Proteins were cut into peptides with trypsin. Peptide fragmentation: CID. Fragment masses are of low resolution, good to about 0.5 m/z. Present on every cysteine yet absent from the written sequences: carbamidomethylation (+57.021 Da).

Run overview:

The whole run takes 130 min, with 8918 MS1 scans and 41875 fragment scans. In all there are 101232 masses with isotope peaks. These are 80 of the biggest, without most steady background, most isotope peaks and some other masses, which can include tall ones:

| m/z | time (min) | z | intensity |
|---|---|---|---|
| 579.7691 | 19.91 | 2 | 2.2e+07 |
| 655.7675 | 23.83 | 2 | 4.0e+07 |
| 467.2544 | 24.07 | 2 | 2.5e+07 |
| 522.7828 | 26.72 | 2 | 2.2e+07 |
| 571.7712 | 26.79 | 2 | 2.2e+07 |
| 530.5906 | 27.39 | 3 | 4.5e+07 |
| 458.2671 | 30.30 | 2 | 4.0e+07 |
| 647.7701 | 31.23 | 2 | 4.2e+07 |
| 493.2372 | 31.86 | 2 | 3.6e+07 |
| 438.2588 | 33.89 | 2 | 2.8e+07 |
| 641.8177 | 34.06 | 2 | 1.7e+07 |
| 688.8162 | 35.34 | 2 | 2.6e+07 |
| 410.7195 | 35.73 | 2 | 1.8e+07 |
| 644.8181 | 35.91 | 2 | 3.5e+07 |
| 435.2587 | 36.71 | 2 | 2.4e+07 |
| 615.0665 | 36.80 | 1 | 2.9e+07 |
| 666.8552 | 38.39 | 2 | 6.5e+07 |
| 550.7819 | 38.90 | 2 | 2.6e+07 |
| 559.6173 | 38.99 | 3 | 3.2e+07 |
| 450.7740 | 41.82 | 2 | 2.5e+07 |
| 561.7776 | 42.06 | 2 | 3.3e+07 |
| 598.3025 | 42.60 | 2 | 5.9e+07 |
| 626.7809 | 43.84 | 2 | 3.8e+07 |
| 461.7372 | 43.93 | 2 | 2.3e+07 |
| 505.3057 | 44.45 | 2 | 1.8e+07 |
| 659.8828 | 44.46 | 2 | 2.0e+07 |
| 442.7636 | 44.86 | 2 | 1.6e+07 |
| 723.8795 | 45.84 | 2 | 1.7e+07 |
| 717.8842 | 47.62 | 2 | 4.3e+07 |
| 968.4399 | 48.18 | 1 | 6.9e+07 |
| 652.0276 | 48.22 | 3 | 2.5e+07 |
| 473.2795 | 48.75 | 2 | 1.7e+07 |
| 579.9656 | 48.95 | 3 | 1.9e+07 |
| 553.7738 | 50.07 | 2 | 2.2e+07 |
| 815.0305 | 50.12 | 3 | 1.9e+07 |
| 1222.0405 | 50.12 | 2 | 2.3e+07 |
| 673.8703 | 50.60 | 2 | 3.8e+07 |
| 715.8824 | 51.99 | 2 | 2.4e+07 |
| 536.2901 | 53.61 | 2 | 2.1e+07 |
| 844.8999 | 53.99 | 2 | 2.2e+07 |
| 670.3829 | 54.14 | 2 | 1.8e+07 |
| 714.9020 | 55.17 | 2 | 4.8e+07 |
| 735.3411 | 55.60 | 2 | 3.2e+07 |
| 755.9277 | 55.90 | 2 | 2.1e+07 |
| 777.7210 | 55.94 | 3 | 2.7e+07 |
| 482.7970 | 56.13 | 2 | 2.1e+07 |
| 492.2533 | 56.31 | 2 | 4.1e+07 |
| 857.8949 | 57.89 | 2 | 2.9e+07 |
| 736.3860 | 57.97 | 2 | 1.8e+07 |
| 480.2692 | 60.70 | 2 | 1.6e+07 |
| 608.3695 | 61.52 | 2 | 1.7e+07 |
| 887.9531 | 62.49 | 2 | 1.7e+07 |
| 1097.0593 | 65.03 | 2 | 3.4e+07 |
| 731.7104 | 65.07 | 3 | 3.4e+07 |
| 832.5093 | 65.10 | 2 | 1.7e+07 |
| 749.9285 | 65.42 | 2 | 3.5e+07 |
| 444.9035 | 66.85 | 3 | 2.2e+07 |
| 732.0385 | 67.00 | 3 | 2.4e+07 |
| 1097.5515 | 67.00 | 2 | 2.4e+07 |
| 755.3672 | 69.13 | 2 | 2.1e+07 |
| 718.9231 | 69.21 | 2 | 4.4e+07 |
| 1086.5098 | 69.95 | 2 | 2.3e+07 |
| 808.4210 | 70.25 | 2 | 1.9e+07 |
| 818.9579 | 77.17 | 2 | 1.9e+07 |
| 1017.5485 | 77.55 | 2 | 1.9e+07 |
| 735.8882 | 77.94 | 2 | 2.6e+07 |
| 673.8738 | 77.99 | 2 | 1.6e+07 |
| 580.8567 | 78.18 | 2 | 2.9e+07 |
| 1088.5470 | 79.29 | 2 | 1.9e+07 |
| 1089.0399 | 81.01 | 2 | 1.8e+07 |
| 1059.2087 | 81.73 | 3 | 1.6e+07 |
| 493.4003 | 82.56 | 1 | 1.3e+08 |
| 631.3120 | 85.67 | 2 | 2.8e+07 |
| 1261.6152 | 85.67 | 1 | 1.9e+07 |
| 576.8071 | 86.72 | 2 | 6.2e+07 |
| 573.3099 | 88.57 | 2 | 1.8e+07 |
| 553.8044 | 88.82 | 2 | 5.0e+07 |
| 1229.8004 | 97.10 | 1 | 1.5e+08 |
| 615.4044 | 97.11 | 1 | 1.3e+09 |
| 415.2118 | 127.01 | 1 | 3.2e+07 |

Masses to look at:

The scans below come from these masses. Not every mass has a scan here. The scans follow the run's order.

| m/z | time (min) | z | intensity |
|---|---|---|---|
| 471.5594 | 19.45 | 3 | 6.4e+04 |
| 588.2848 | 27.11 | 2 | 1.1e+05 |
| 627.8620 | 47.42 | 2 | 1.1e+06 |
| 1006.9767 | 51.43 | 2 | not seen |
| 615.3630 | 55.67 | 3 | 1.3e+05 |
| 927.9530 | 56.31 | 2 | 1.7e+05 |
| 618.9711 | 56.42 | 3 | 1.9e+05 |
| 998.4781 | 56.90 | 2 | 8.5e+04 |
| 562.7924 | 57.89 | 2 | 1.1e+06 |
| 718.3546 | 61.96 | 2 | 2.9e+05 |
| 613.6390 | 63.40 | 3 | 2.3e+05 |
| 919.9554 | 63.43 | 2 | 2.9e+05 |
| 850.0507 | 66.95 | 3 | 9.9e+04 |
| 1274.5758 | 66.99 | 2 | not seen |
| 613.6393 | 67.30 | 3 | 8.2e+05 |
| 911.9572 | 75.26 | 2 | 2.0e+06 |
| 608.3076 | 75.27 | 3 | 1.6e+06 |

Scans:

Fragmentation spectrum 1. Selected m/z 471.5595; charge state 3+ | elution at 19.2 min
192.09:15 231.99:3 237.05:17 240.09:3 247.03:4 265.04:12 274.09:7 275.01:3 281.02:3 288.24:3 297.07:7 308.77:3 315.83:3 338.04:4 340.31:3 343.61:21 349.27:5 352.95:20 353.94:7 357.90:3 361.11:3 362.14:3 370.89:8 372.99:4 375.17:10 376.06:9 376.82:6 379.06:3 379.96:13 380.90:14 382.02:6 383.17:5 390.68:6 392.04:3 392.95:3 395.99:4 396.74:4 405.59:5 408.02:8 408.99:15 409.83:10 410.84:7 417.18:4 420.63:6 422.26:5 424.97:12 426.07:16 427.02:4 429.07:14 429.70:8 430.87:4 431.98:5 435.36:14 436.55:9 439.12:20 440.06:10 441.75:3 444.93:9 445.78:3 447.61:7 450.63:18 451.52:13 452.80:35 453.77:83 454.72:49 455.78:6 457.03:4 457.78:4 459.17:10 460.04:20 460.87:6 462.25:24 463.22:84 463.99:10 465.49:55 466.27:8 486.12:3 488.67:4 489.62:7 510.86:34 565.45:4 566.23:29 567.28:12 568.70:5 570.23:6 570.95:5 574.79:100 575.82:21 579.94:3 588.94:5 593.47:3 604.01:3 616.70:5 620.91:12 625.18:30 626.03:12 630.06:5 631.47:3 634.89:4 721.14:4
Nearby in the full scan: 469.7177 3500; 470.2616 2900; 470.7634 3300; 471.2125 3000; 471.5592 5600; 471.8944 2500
Proposed peptide: unknown

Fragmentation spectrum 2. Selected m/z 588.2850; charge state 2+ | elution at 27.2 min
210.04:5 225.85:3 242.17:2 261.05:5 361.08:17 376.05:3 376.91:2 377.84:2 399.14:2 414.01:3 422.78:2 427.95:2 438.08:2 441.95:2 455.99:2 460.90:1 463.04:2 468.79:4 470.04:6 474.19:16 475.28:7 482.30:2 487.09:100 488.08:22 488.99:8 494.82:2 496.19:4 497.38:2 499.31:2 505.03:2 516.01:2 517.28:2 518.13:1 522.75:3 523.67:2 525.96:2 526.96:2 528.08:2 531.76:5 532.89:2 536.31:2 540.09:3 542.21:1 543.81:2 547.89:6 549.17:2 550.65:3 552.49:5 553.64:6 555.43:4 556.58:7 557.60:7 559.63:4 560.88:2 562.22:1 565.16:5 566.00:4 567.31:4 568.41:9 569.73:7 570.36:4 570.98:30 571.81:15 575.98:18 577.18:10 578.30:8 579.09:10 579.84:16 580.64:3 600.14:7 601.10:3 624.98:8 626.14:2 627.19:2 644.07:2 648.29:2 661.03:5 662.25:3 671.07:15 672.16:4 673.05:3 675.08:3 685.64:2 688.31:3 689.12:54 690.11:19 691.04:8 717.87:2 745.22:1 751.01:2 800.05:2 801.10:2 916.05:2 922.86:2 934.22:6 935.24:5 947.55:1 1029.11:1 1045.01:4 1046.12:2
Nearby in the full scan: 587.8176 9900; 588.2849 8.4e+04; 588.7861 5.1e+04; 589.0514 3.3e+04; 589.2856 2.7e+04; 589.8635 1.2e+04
Proposed peptide: LDM[+15.9949]EAIPENK
Conf.: 99%
What each peak is: 261.05: y2; 376.05: b3; 470.04: y4-NH3; 474.19: y8^2; 487.09: y4; 488.08: y4 isotope; 575.98: b5; 579.09: p-H2O^2; 600.14: y5; 601.10: y5 isotope; 671.07: y6 or b6-H2O; 689.12: b6; 690.11: b6 isotope

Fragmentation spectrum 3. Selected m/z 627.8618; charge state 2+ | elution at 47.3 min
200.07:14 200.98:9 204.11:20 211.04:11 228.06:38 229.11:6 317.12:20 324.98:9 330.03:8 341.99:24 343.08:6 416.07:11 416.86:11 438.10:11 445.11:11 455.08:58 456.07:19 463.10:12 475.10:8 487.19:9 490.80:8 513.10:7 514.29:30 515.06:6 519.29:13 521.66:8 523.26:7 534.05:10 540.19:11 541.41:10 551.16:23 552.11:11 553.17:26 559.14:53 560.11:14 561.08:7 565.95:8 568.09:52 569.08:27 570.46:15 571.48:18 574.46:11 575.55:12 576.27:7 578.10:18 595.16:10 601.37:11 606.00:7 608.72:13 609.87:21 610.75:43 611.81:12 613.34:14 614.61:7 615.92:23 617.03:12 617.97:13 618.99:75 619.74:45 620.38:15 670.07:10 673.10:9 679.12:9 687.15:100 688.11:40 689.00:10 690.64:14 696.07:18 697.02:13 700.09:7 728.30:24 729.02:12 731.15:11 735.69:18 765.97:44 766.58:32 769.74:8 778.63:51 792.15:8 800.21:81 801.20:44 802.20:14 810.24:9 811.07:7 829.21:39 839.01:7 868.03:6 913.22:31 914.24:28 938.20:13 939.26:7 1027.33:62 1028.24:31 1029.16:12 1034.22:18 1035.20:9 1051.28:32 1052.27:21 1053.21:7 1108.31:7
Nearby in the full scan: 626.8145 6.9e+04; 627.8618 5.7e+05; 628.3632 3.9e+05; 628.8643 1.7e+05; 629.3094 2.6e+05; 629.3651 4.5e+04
Proposed peptide: NLNLIQNQLGK
Conf.: 99%
What each peak is: 228.06: b2; 317.12: y3; 324.98: b3-NH3; 341.99: b3; 438.10: b4-NH3; 445.11: y4; 455.08: b4; 456.07: b4 isotope; 514.29: y9^2; 559.14: y5; 560.11: y5 isotope; 568.09: b5; 618.99: p-H2O^2; 679.12: b6-NH3; 687.15: y6; 688.11: y6 isotope; 792.15: b7-H2O; 800.21: y7; 801.20: y7 isotope; 810.24: b7; 913.22: y8; 938.20: b8; 939.26: b8 isotope; 1027.33: y9; 1028.24: y9 isotope; 1051.28: b9; 1052.27: b9 isotope; 1108.31: b10

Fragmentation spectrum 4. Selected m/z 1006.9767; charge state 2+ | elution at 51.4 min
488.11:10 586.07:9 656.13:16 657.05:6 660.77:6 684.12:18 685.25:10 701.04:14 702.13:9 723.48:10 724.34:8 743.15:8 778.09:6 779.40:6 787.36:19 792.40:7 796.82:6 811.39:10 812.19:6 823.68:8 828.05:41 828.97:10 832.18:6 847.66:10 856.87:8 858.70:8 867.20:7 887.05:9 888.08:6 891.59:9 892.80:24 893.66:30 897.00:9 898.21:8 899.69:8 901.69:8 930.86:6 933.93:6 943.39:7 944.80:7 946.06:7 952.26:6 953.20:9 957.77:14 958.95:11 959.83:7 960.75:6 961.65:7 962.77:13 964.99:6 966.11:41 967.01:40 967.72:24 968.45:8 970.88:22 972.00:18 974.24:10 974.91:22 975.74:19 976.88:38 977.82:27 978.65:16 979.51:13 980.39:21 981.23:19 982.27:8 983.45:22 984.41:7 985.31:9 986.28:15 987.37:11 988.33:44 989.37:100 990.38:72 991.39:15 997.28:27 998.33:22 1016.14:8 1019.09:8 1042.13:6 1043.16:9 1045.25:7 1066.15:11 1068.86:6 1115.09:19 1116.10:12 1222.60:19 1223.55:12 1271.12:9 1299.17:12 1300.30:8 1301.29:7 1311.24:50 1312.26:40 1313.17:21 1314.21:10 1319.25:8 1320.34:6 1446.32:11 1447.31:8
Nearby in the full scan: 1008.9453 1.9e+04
Proposed peptide: QVYGGPVPVVEGEDYTM[+15.9949]R picked at isotope +1
Conf.: 40%
Could also be: Q[+0.9840]VYGGPVPVVEGEDYTM[+15.9949]R - 10%
The extra dalton could be deamidation or an isotope peak.
What each peak is, taking the likeliest candidate: 586.07: y4; 656.13: y11^2; 684.12: b7-NH3; 685.25: b7-NH3 isotope; 701.04: y5 or b7; 811.39: y15^2; 887.05: y7; 888.08: y7 isotope; 892.80: y16^2; 997.28: p-H2O^2; 1016.14: y8; 1115.09: y9; 1116.10: y9 isotope; 1311.24: y11; 1312.26: y11 isotope

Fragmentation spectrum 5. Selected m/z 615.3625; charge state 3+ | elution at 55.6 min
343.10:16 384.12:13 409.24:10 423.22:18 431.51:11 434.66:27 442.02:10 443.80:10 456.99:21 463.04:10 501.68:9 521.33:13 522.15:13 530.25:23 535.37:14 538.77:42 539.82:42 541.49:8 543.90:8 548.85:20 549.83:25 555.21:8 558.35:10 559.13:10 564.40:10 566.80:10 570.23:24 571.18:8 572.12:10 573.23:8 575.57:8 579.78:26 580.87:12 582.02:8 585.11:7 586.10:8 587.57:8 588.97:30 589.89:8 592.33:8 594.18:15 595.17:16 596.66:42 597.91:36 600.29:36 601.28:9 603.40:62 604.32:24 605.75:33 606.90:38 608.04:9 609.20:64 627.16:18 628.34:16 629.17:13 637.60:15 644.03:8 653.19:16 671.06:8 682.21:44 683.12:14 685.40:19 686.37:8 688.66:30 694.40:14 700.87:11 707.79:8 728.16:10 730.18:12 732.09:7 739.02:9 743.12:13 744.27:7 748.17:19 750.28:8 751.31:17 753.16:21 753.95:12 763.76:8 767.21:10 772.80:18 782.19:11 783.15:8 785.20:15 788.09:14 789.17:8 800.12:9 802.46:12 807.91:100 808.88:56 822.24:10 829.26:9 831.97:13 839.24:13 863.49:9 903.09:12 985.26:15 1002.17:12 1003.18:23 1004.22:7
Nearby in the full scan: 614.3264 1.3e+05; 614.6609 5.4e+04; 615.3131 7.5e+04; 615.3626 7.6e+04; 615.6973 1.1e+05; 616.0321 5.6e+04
Proposed peptide: LVHLATIPITGTGINPAR
Conf.: 65%
Could also be: IVHLATIPITGTGINPAR - 30%
Leucine and isoleucine cannot be told apart here.
What each peak is, taking the likeliest candidate: 343.10: y3; 443.80: y9^2; 456.99: y4; 463.04: b4; 530.25: b10^2; 548.85: y11^2; 570.23: y5; 571.18: y5 isotope; 600.29: b12-H2O^2; 605.75: y12^2; 627.16: y6; 694.40: b14^2; 728.16: y7; 748.17: b7 or y15^2; 751.31: b15^2; 785.20: y8

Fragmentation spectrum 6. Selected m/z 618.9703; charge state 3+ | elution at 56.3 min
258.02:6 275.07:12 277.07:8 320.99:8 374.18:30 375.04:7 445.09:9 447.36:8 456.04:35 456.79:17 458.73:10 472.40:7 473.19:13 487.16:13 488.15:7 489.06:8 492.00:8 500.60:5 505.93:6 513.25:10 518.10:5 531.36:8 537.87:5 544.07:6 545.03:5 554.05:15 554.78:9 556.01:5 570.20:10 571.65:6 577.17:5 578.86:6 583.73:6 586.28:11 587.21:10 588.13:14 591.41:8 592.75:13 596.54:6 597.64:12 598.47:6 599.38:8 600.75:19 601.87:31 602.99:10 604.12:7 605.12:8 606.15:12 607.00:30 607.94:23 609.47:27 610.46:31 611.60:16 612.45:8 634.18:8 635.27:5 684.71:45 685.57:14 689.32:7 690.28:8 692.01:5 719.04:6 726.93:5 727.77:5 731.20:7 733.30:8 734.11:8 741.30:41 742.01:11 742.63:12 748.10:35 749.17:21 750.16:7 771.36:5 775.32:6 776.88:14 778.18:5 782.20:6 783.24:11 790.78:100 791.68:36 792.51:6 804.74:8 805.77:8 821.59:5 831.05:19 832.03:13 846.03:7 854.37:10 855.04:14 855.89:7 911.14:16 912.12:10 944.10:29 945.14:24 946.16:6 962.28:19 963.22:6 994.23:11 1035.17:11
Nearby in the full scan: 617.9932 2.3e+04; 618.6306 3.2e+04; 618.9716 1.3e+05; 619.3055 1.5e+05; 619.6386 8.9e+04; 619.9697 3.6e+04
Proposed peptide: TPLM[+15.9949]QEDIYNM[+15.9949]LVQK
Conf.: 99%
What each peak is: 275.07: y2; 374.18: y3; 375.04: y3 isotope; 456.04: y7^2; 487.16: y4; 554.05: b9^2; 570.20: y9^2; 601.87: b10-H2O^2; 634.18: y5; 684.71: b11^2; 741.30: b12^2; 748.10: y6; 749.17: y6 isotope; 790.78: b13^2; 831.05: b7; 832.03: b7 isotope; 855.04: b14^2; 911.14: y7; 912.12: y7 isotope; 944.10: b8

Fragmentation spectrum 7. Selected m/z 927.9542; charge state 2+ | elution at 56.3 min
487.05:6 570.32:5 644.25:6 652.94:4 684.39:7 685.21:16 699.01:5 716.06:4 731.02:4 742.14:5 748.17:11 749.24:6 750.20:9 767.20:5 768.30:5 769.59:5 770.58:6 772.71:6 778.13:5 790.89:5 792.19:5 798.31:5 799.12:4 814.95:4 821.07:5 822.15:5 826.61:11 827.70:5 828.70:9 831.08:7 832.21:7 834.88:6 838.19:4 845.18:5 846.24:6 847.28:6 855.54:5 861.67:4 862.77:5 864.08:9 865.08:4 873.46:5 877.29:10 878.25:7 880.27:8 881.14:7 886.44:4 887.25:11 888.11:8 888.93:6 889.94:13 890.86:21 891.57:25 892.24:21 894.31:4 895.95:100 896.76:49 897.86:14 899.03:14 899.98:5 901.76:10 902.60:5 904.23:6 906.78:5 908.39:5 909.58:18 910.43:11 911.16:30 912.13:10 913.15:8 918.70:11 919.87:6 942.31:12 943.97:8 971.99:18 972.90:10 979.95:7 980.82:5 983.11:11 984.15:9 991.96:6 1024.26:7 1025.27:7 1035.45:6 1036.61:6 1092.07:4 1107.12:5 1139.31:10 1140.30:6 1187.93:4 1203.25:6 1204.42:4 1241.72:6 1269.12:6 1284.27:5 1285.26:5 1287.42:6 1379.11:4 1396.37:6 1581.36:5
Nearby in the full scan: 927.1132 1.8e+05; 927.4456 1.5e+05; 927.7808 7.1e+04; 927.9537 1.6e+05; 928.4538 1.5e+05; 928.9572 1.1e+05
Same neutral mass as scan 6, at another charge and at about the same time. Recurring here: scan 6's b7, y4, y6 and y7.
Proposed peptide: TPLM[+15.9949]QEDIYNM[+15.9949]LVQK
Conf.: 90%
What each peak is: 487.05: y4; 716.06: b6; 748.17: y6; 749.24: y6 isotope; 828.70: y13^2; 831.08: b7; 877.29: y14^2; 894.31: y7-NH3; 911.16: y7; 912.13: y7 isotope; 918.70: p-H2O^2; 1024.26: y8; 1139.31: y9; 1140.30: y9 isotope; 1203.25: b10-H2O; 1396.37: y11

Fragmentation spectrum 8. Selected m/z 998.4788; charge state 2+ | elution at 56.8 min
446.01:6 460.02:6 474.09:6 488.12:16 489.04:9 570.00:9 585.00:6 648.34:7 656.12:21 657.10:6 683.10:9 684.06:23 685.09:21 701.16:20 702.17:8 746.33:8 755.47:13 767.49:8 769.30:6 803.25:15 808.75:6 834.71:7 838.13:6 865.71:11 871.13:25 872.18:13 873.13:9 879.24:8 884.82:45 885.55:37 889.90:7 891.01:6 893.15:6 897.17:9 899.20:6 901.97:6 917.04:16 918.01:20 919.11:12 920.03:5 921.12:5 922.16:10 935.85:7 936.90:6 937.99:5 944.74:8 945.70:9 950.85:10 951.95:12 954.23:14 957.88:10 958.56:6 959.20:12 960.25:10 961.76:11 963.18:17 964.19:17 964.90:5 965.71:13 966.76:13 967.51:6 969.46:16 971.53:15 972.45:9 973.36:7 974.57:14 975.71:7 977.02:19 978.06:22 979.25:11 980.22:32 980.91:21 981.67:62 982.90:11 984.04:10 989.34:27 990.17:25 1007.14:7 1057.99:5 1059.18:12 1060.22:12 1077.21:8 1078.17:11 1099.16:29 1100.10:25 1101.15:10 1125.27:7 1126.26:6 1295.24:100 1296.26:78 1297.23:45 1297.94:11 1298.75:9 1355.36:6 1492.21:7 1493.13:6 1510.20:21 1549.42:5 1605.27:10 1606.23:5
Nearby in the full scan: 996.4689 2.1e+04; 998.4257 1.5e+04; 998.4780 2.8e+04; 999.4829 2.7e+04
Proposed peptide: QVYGGPVPVVEGEDYTMR
Conf.: 90%
What each peak is: 488.12: b5-NH3; 570.00: y4; 585.00: b6-NH3; 648.34: y11^2; 683.10: b7-H2O; 684.06: b7-NH3; 685.09: y5; 701.16: b7; 702.17: b7 isotope; 746.33: y13^2; 803.25: y15^2; 871.13: y7; 872.18: y7 isotope; 879.24: b9-H2O; 884.82: y16^2; 897.17: b9; 989.34: p-H2O^2; 1099.16: y9; 1100.10: y9 isotope; 1125.27: b11; 1295.24: y11; 1296.26: y11 isotope

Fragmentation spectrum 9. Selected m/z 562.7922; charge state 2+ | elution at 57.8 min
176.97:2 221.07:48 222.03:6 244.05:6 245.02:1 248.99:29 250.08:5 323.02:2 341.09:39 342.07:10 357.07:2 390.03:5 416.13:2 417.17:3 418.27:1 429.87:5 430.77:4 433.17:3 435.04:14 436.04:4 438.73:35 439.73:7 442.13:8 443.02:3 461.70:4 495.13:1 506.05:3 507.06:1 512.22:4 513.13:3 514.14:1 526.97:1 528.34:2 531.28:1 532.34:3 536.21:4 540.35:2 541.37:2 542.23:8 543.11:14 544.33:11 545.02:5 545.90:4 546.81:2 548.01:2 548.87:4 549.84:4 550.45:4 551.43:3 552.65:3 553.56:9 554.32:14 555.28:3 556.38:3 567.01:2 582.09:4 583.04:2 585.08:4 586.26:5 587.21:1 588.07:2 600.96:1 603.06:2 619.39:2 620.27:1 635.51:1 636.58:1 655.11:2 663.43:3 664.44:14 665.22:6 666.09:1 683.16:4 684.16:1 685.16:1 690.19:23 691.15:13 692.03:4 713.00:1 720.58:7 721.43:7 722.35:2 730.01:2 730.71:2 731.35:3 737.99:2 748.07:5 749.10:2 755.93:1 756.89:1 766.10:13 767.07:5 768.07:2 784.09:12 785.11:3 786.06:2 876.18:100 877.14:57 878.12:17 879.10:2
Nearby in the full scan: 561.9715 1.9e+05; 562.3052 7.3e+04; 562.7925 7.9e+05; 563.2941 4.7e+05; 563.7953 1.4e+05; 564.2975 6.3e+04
Proposed peptide: TFWFTTPPK
Conf.: 99%
What each peak is: 221.07: a2; 244.05: y2; 248.99: b2; 341.09: y3; 435.04: b3; 436.04: b3 isotope; 438.73: y7^2; 442.13: y4; 443.02: y4 isotope; 543.11: y5; 553.56: p-H2O^2; 582.09: b4; 683.16: b5; 684.16: b5 isotope; 690.19: y6; 691.15: y6 isotope; 784.09: b6; 785.11: b6 isotope; 876.18: y7; 877.14: y7 isotope

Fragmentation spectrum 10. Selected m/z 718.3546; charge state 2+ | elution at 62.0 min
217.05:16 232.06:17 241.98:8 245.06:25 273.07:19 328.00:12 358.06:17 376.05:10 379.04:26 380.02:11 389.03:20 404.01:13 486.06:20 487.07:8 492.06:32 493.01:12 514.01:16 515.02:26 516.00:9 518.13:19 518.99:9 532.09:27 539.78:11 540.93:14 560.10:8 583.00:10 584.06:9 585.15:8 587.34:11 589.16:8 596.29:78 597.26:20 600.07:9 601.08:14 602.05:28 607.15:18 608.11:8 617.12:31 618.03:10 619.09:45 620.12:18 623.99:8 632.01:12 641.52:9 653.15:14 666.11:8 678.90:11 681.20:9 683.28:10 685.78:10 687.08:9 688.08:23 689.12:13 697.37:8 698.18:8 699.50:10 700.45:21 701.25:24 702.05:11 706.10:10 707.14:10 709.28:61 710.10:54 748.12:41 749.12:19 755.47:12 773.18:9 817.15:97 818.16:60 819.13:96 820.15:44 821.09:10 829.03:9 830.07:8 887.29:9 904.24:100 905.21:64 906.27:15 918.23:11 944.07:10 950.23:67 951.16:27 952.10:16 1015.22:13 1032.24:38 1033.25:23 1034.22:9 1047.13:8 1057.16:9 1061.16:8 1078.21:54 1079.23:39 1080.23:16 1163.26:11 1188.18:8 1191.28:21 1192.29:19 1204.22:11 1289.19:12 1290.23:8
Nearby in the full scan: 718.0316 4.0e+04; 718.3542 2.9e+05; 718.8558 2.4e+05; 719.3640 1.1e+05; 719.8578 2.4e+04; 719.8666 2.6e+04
Proposed peptide: TGNMQSPIDLFGR
Conf.: 99%
What each peak is: 232.06: y2; 376.05: a4; 379.04: y3; 404.01: b4; 492.06: y4; 493.01: y4 isotope; 514.01: b5-H2O; 515.02: b5-NH3; 516.00: b5-NH3 isotope; 532.09: b5; 589.16: y5-H2O; 601.08: b6-H2O; 602.05: b6-NH3; 607.15: y5; 608.11: y5 isotope; 619.09: b6; 620.12: b6 isotope; 709.28: p-H2O^2; 817.15: y7; 818.16: y7 isotope; 887.29: y8-NH3; 904.24: y8; 905.21: y8 isotope; 1032.24: y9; 1033.25: y9 isotope; 1163.26: y10

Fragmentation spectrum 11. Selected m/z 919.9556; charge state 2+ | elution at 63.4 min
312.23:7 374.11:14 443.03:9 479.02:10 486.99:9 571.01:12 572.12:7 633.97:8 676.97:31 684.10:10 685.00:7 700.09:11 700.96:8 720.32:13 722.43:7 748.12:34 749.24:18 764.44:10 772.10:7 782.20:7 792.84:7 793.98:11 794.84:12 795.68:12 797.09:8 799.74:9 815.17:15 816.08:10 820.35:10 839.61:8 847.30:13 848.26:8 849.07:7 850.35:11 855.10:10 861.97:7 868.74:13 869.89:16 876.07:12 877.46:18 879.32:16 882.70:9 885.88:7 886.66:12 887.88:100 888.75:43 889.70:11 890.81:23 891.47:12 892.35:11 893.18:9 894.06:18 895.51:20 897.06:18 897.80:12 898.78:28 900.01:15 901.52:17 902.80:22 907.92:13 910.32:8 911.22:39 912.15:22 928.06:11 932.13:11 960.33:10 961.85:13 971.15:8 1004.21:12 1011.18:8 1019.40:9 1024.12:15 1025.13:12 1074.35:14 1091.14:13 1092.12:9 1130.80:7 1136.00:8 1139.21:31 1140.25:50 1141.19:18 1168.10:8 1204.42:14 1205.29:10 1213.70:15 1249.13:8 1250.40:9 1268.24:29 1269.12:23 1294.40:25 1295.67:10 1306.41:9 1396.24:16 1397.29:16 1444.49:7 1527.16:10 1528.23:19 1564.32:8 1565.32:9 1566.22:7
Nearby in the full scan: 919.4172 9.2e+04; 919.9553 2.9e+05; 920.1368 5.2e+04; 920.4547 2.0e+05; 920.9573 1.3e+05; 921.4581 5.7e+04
Compared with scan 6, the neutral mass is about 15.99 Da lighter. The peaks in common include scan 6's y3, y4, y5, y6 and y7. Moved by the same mass: scan 6's b7 to 815.17, b8 to 928.06.
Proposed peptide: TPLMQEDIYNM[+15.9949]LVQK
Conf.: 99%
What each peak is: 374.11: y3; 443.03: b4; 486.99: y4; 571.01: b5; 633.97: y5; 700.09: b6; 748.12: y6; 749.24: y6 isotope; 797.09: b7-H2O; 815.17: b7; 816.08: b7 isotope; 911.22: y7; 912.15: y7 isotope; 928.06: b8; 1024.12: y8; 1025.13: y8 isotope; 1091.14: b9; 1092.12: b9 isotope; 1139.21: y9; 1268.24: y10; 1269.12: y10 isotope; 1396.24: y11; 1397.29: y11 isotope; 1564.32: b13; 1565.32: b13 isotope

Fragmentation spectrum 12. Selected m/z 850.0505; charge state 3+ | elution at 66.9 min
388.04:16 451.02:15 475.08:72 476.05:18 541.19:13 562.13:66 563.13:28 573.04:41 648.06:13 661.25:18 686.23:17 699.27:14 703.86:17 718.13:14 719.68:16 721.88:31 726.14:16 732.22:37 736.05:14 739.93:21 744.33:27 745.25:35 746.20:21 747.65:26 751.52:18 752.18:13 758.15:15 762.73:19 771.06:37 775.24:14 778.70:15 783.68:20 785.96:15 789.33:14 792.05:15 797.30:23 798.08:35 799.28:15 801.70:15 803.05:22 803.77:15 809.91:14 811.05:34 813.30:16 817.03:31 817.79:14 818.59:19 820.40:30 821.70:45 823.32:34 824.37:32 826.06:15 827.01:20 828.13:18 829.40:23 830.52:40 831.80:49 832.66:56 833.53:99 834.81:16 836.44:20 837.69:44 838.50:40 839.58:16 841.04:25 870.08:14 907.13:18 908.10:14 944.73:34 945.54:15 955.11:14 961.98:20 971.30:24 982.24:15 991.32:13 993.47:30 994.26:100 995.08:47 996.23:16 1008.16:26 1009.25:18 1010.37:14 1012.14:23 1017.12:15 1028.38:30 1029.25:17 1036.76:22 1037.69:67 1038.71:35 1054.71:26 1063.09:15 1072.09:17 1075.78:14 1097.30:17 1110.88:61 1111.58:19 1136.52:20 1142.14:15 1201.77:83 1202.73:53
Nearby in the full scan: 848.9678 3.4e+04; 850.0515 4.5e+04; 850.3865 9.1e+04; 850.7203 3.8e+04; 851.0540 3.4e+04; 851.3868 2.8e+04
Proposed peptide: IYCCGAGTAADTEAVTDMVSSQLK
Conf.: 90%
What each peak is: 475.08: y4; 476.05: y4 isotope; 562.13: y5; 563.13: y5 isotope; 661.25: y6; 771.06: b15^2; 798.08: y15^2; 821.70: b16^2; 833.53: y16^2; 944.73: b18^2; 994.26: b19^2; 1037.69: b20^2; 1201.77: b23^2

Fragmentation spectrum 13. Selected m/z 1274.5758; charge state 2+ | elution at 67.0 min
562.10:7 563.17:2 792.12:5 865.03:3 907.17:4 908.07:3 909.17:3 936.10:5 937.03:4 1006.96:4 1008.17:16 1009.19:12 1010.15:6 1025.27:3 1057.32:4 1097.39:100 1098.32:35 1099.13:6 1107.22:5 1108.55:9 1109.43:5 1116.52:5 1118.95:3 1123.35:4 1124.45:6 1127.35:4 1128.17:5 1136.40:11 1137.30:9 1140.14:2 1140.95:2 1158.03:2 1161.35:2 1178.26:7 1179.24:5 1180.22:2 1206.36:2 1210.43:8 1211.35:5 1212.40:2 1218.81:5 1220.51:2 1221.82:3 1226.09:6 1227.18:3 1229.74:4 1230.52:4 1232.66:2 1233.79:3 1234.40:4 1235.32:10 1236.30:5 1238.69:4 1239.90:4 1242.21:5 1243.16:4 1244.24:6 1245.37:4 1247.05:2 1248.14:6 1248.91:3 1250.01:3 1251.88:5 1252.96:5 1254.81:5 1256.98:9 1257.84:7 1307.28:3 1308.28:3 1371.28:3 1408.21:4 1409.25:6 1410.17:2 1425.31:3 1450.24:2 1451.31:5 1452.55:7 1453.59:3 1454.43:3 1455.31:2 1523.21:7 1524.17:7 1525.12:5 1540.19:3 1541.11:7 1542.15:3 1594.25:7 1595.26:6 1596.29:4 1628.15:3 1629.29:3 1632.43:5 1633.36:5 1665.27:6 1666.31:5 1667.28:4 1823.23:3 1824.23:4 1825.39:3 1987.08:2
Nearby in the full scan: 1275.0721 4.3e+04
Proposed peptide: IYCCGAGTAADTEAVTDMVSSQLK
Conf.: 90%
What each peak is: 1136.40: y22^2; 1987.08: b19

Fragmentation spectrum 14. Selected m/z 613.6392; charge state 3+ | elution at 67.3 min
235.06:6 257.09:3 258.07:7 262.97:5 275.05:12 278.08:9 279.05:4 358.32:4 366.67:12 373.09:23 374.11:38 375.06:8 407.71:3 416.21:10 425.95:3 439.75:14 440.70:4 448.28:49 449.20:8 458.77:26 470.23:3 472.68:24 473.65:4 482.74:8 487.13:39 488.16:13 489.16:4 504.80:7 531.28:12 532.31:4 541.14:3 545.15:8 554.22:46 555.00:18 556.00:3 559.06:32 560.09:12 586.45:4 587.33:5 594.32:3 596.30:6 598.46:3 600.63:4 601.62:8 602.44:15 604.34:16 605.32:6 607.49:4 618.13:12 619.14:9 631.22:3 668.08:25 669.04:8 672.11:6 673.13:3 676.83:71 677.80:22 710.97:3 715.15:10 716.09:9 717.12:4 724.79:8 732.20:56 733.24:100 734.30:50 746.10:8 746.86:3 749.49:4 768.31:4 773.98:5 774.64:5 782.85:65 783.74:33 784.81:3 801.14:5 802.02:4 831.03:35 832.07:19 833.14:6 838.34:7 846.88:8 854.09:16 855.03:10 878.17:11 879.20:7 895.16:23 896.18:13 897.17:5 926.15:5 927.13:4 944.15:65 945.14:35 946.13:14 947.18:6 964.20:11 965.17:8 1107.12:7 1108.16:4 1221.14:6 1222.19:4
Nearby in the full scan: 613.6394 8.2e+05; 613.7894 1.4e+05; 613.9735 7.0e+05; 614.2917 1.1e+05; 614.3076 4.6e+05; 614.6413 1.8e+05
Compared with scan 6, the neutral mass is about 15.99 Da lighter. Shared peaks include that scan's b7, b8, b9^2, y2, y3 and y4. Shifted by that mass, divided by the ion's charge: scan 6's b11^2 to 676.83, b12^2 to 733.24, b13^2 to 782.85, y5 to 618.13, y6 to 732.20.
Proposed peptide: TPLM[+15.9949]QEDIYNMLVQK
Conf.: 99%
What each peak is: 275.05: y2; 366.67: y6^2; 374.11: y3; 375.06: y3 isotope; 416.21: b7^2; 448.28: y7^2; 472.68: b8^2; 487.13: y4; 488.16: y4 isotope; 545.15: b9-H2O^2; 554.22: b9^2; 618.13: y5; 676.83: b11^2; 715.15: y6-NH3; 732.20: y6; 733.24: b12^2; 782.85: b13^2; 831.03: b7; 832.07: b7 isotope; 878.17: y7-NH3; 879.20: y7-NH3 isotope; 895.16: y7; 896.18: y7 isotope; 944.15: b8; 945.14: b8 isotope; 1107.12: b9; 1108.16: b9 isotope; 1221.14: b10; 1222.19: b10 isotope

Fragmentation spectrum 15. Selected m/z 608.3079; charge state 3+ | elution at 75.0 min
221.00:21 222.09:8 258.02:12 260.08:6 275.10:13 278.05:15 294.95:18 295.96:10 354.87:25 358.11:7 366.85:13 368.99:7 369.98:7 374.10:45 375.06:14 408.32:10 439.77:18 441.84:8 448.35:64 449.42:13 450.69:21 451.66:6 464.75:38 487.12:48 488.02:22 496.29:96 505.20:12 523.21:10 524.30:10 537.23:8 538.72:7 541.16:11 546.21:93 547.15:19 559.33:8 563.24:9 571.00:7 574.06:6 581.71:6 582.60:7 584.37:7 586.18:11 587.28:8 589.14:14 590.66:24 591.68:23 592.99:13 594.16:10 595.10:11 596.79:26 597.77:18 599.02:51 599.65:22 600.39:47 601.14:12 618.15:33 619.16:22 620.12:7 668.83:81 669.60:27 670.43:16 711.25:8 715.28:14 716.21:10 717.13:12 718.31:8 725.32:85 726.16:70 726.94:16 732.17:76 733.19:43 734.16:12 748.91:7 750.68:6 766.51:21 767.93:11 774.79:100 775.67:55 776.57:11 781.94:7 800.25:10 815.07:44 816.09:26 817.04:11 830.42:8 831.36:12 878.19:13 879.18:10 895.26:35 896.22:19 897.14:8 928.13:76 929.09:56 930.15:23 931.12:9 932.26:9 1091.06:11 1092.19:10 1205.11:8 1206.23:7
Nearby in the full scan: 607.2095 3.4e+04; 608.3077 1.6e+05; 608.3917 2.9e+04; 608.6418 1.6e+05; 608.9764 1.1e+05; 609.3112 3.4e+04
Against scan 14, this peptide measures about 15.99 Da lighter. The peaks in common include that scan's y2, y3, y4, y5, y6, y7 and y7^2. Moved by the same mass, divided by the ion's charge: scan 14's b7 to 815.07, b7^2 to 408.32, b8 to 928.13, b8^2 to 464.75, b9^2 to 546.21.
Proposed peptide: TPLMQEDIYNMLVQK
Conf.: 99%
What each peak is: 275.10: y2; 374.10: y3; 375.06: y3 isotope; 408.32: b7^2; 448.35: y7^2; 464.75: b8^2; 487.12: y4; 537.23: b9-H2O^2; 546.21: b9^2; 571.00: b5; 601.14: y5-NH3; 618.15: y5; 668.83: b11^2; 725.32: b12^2; 732.17: y6; 733.19: y6 isotope; 774.79: b13^2; 815.07: b7; 816.09: b7 isotope; 895.26: y7; 896.22: y7 isotope; 928.13: b8; 929.09: b8 isotope

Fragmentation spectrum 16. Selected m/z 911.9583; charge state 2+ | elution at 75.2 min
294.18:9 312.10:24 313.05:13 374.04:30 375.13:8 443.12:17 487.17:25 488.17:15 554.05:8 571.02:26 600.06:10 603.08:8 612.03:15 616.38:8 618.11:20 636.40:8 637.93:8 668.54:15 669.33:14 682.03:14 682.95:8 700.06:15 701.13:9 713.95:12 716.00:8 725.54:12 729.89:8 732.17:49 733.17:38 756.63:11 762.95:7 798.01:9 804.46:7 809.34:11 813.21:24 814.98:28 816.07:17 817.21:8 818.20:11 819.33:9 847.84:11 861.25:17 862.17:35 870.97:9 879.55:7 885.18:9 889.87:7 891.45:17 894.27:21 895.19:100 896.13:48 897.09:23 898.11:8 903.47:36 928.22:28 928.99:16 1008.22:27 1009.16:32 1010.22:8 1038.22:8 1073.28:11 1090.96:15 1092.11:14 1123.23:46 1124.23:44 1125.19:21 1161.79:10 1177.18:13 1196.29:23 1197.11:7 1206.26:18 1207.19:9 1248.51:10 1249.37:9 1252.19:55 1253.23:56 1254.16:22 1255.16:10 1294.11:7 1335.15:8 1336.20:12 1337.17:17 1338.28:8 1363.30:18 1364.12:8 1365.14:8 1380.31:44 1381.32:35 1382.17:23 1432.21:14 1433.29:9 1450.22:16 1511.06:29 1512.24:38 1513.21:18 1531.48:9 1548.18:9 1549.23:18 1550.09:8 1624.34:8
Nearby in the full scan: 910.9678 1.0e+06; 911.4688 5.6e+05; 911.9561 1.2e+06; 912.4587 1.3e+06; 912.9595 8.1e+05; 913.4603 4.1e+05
Same neutral mass as scan 15, in a different charge state and at about the same time. Shared peaks include scan 15's b5, b7, b8, y3, y4, y5, y6 and y7.
Proposed peptide: TPLMQEDIYNMLVQK
Conf.: 99%
What each peak is: 312.10: b3; 374.04: y3; 375.13: y3 isotope; 443.12: b4; 487.17: y4; 554.05: b5-NH3; 571.02: b5; 600.06: y5-H2O; 618.11: y5; 682.03: b6-H2O; 700.06: b6; 701.13: b6 isotope; 732.17: y6; 798.01: b7-NH3; 814.98: b7; 816.07: b7 isotope; 861.25: y14^2; 895.19: y7; 896.13: y7 isotope; 928.22: b8; 1008.22: y8; 1073.28: b9-H2O; 1123.23: y9; 1252.19: y10; 1336.20: b11; 1380.31: y11; 1381.32: y11 isotope; 1531.48: b13-NH3

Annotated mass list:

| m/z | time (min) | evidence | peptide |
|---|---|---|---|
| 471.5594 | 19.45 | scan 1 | unknown |
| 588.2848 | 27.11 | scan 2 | LDM[+15.9949]EAIPENK |
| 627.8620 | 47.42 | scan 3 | NLNLIQNQLGK |
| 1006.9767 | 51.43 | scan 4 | QVYGGPVPVVEGEDYTM[+15.9949]R picked at isotope +1 (only a guess) |
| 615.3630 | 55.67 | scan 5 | LVHLATIPITGTGINPAR (I or L uncertain) |
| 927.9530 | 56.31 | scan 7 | TPLM[+15.9949]QEDIYNM[+15.9949]LVQK |
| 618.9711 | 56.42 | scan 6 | TPLM[+15.9949]QEDIYNM[+15.9949]LVQK |
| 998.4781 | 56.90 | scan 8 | QVYGGPVPVVEGEDYTMR |
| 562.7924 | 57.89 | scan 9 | TFWFTTPPK |
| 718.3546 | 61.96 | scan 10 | TGNMQSPIDLFGR |
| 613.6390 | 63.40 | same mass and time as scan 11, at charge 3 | TPLMQEDIYNM[+15.9949]LVQK |
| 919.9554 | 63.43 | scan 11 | TPLMQEDIYNM[+15.9949]LVQK |
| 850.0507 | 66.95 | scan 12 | IYCCGAGTAADTEAVTDMVSSQLK |
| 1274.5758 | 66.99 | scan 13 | IYCCGAGTAADTEAVTDMVSSQLK |
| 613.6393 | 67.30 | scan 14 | TPLM[+15.9949]QEDIYNMLVQK |
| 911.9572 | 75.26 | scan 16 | TPLMQEDIYNMLVQK |
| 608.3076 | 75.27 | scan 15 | TPLMQEDIYNMLVQK |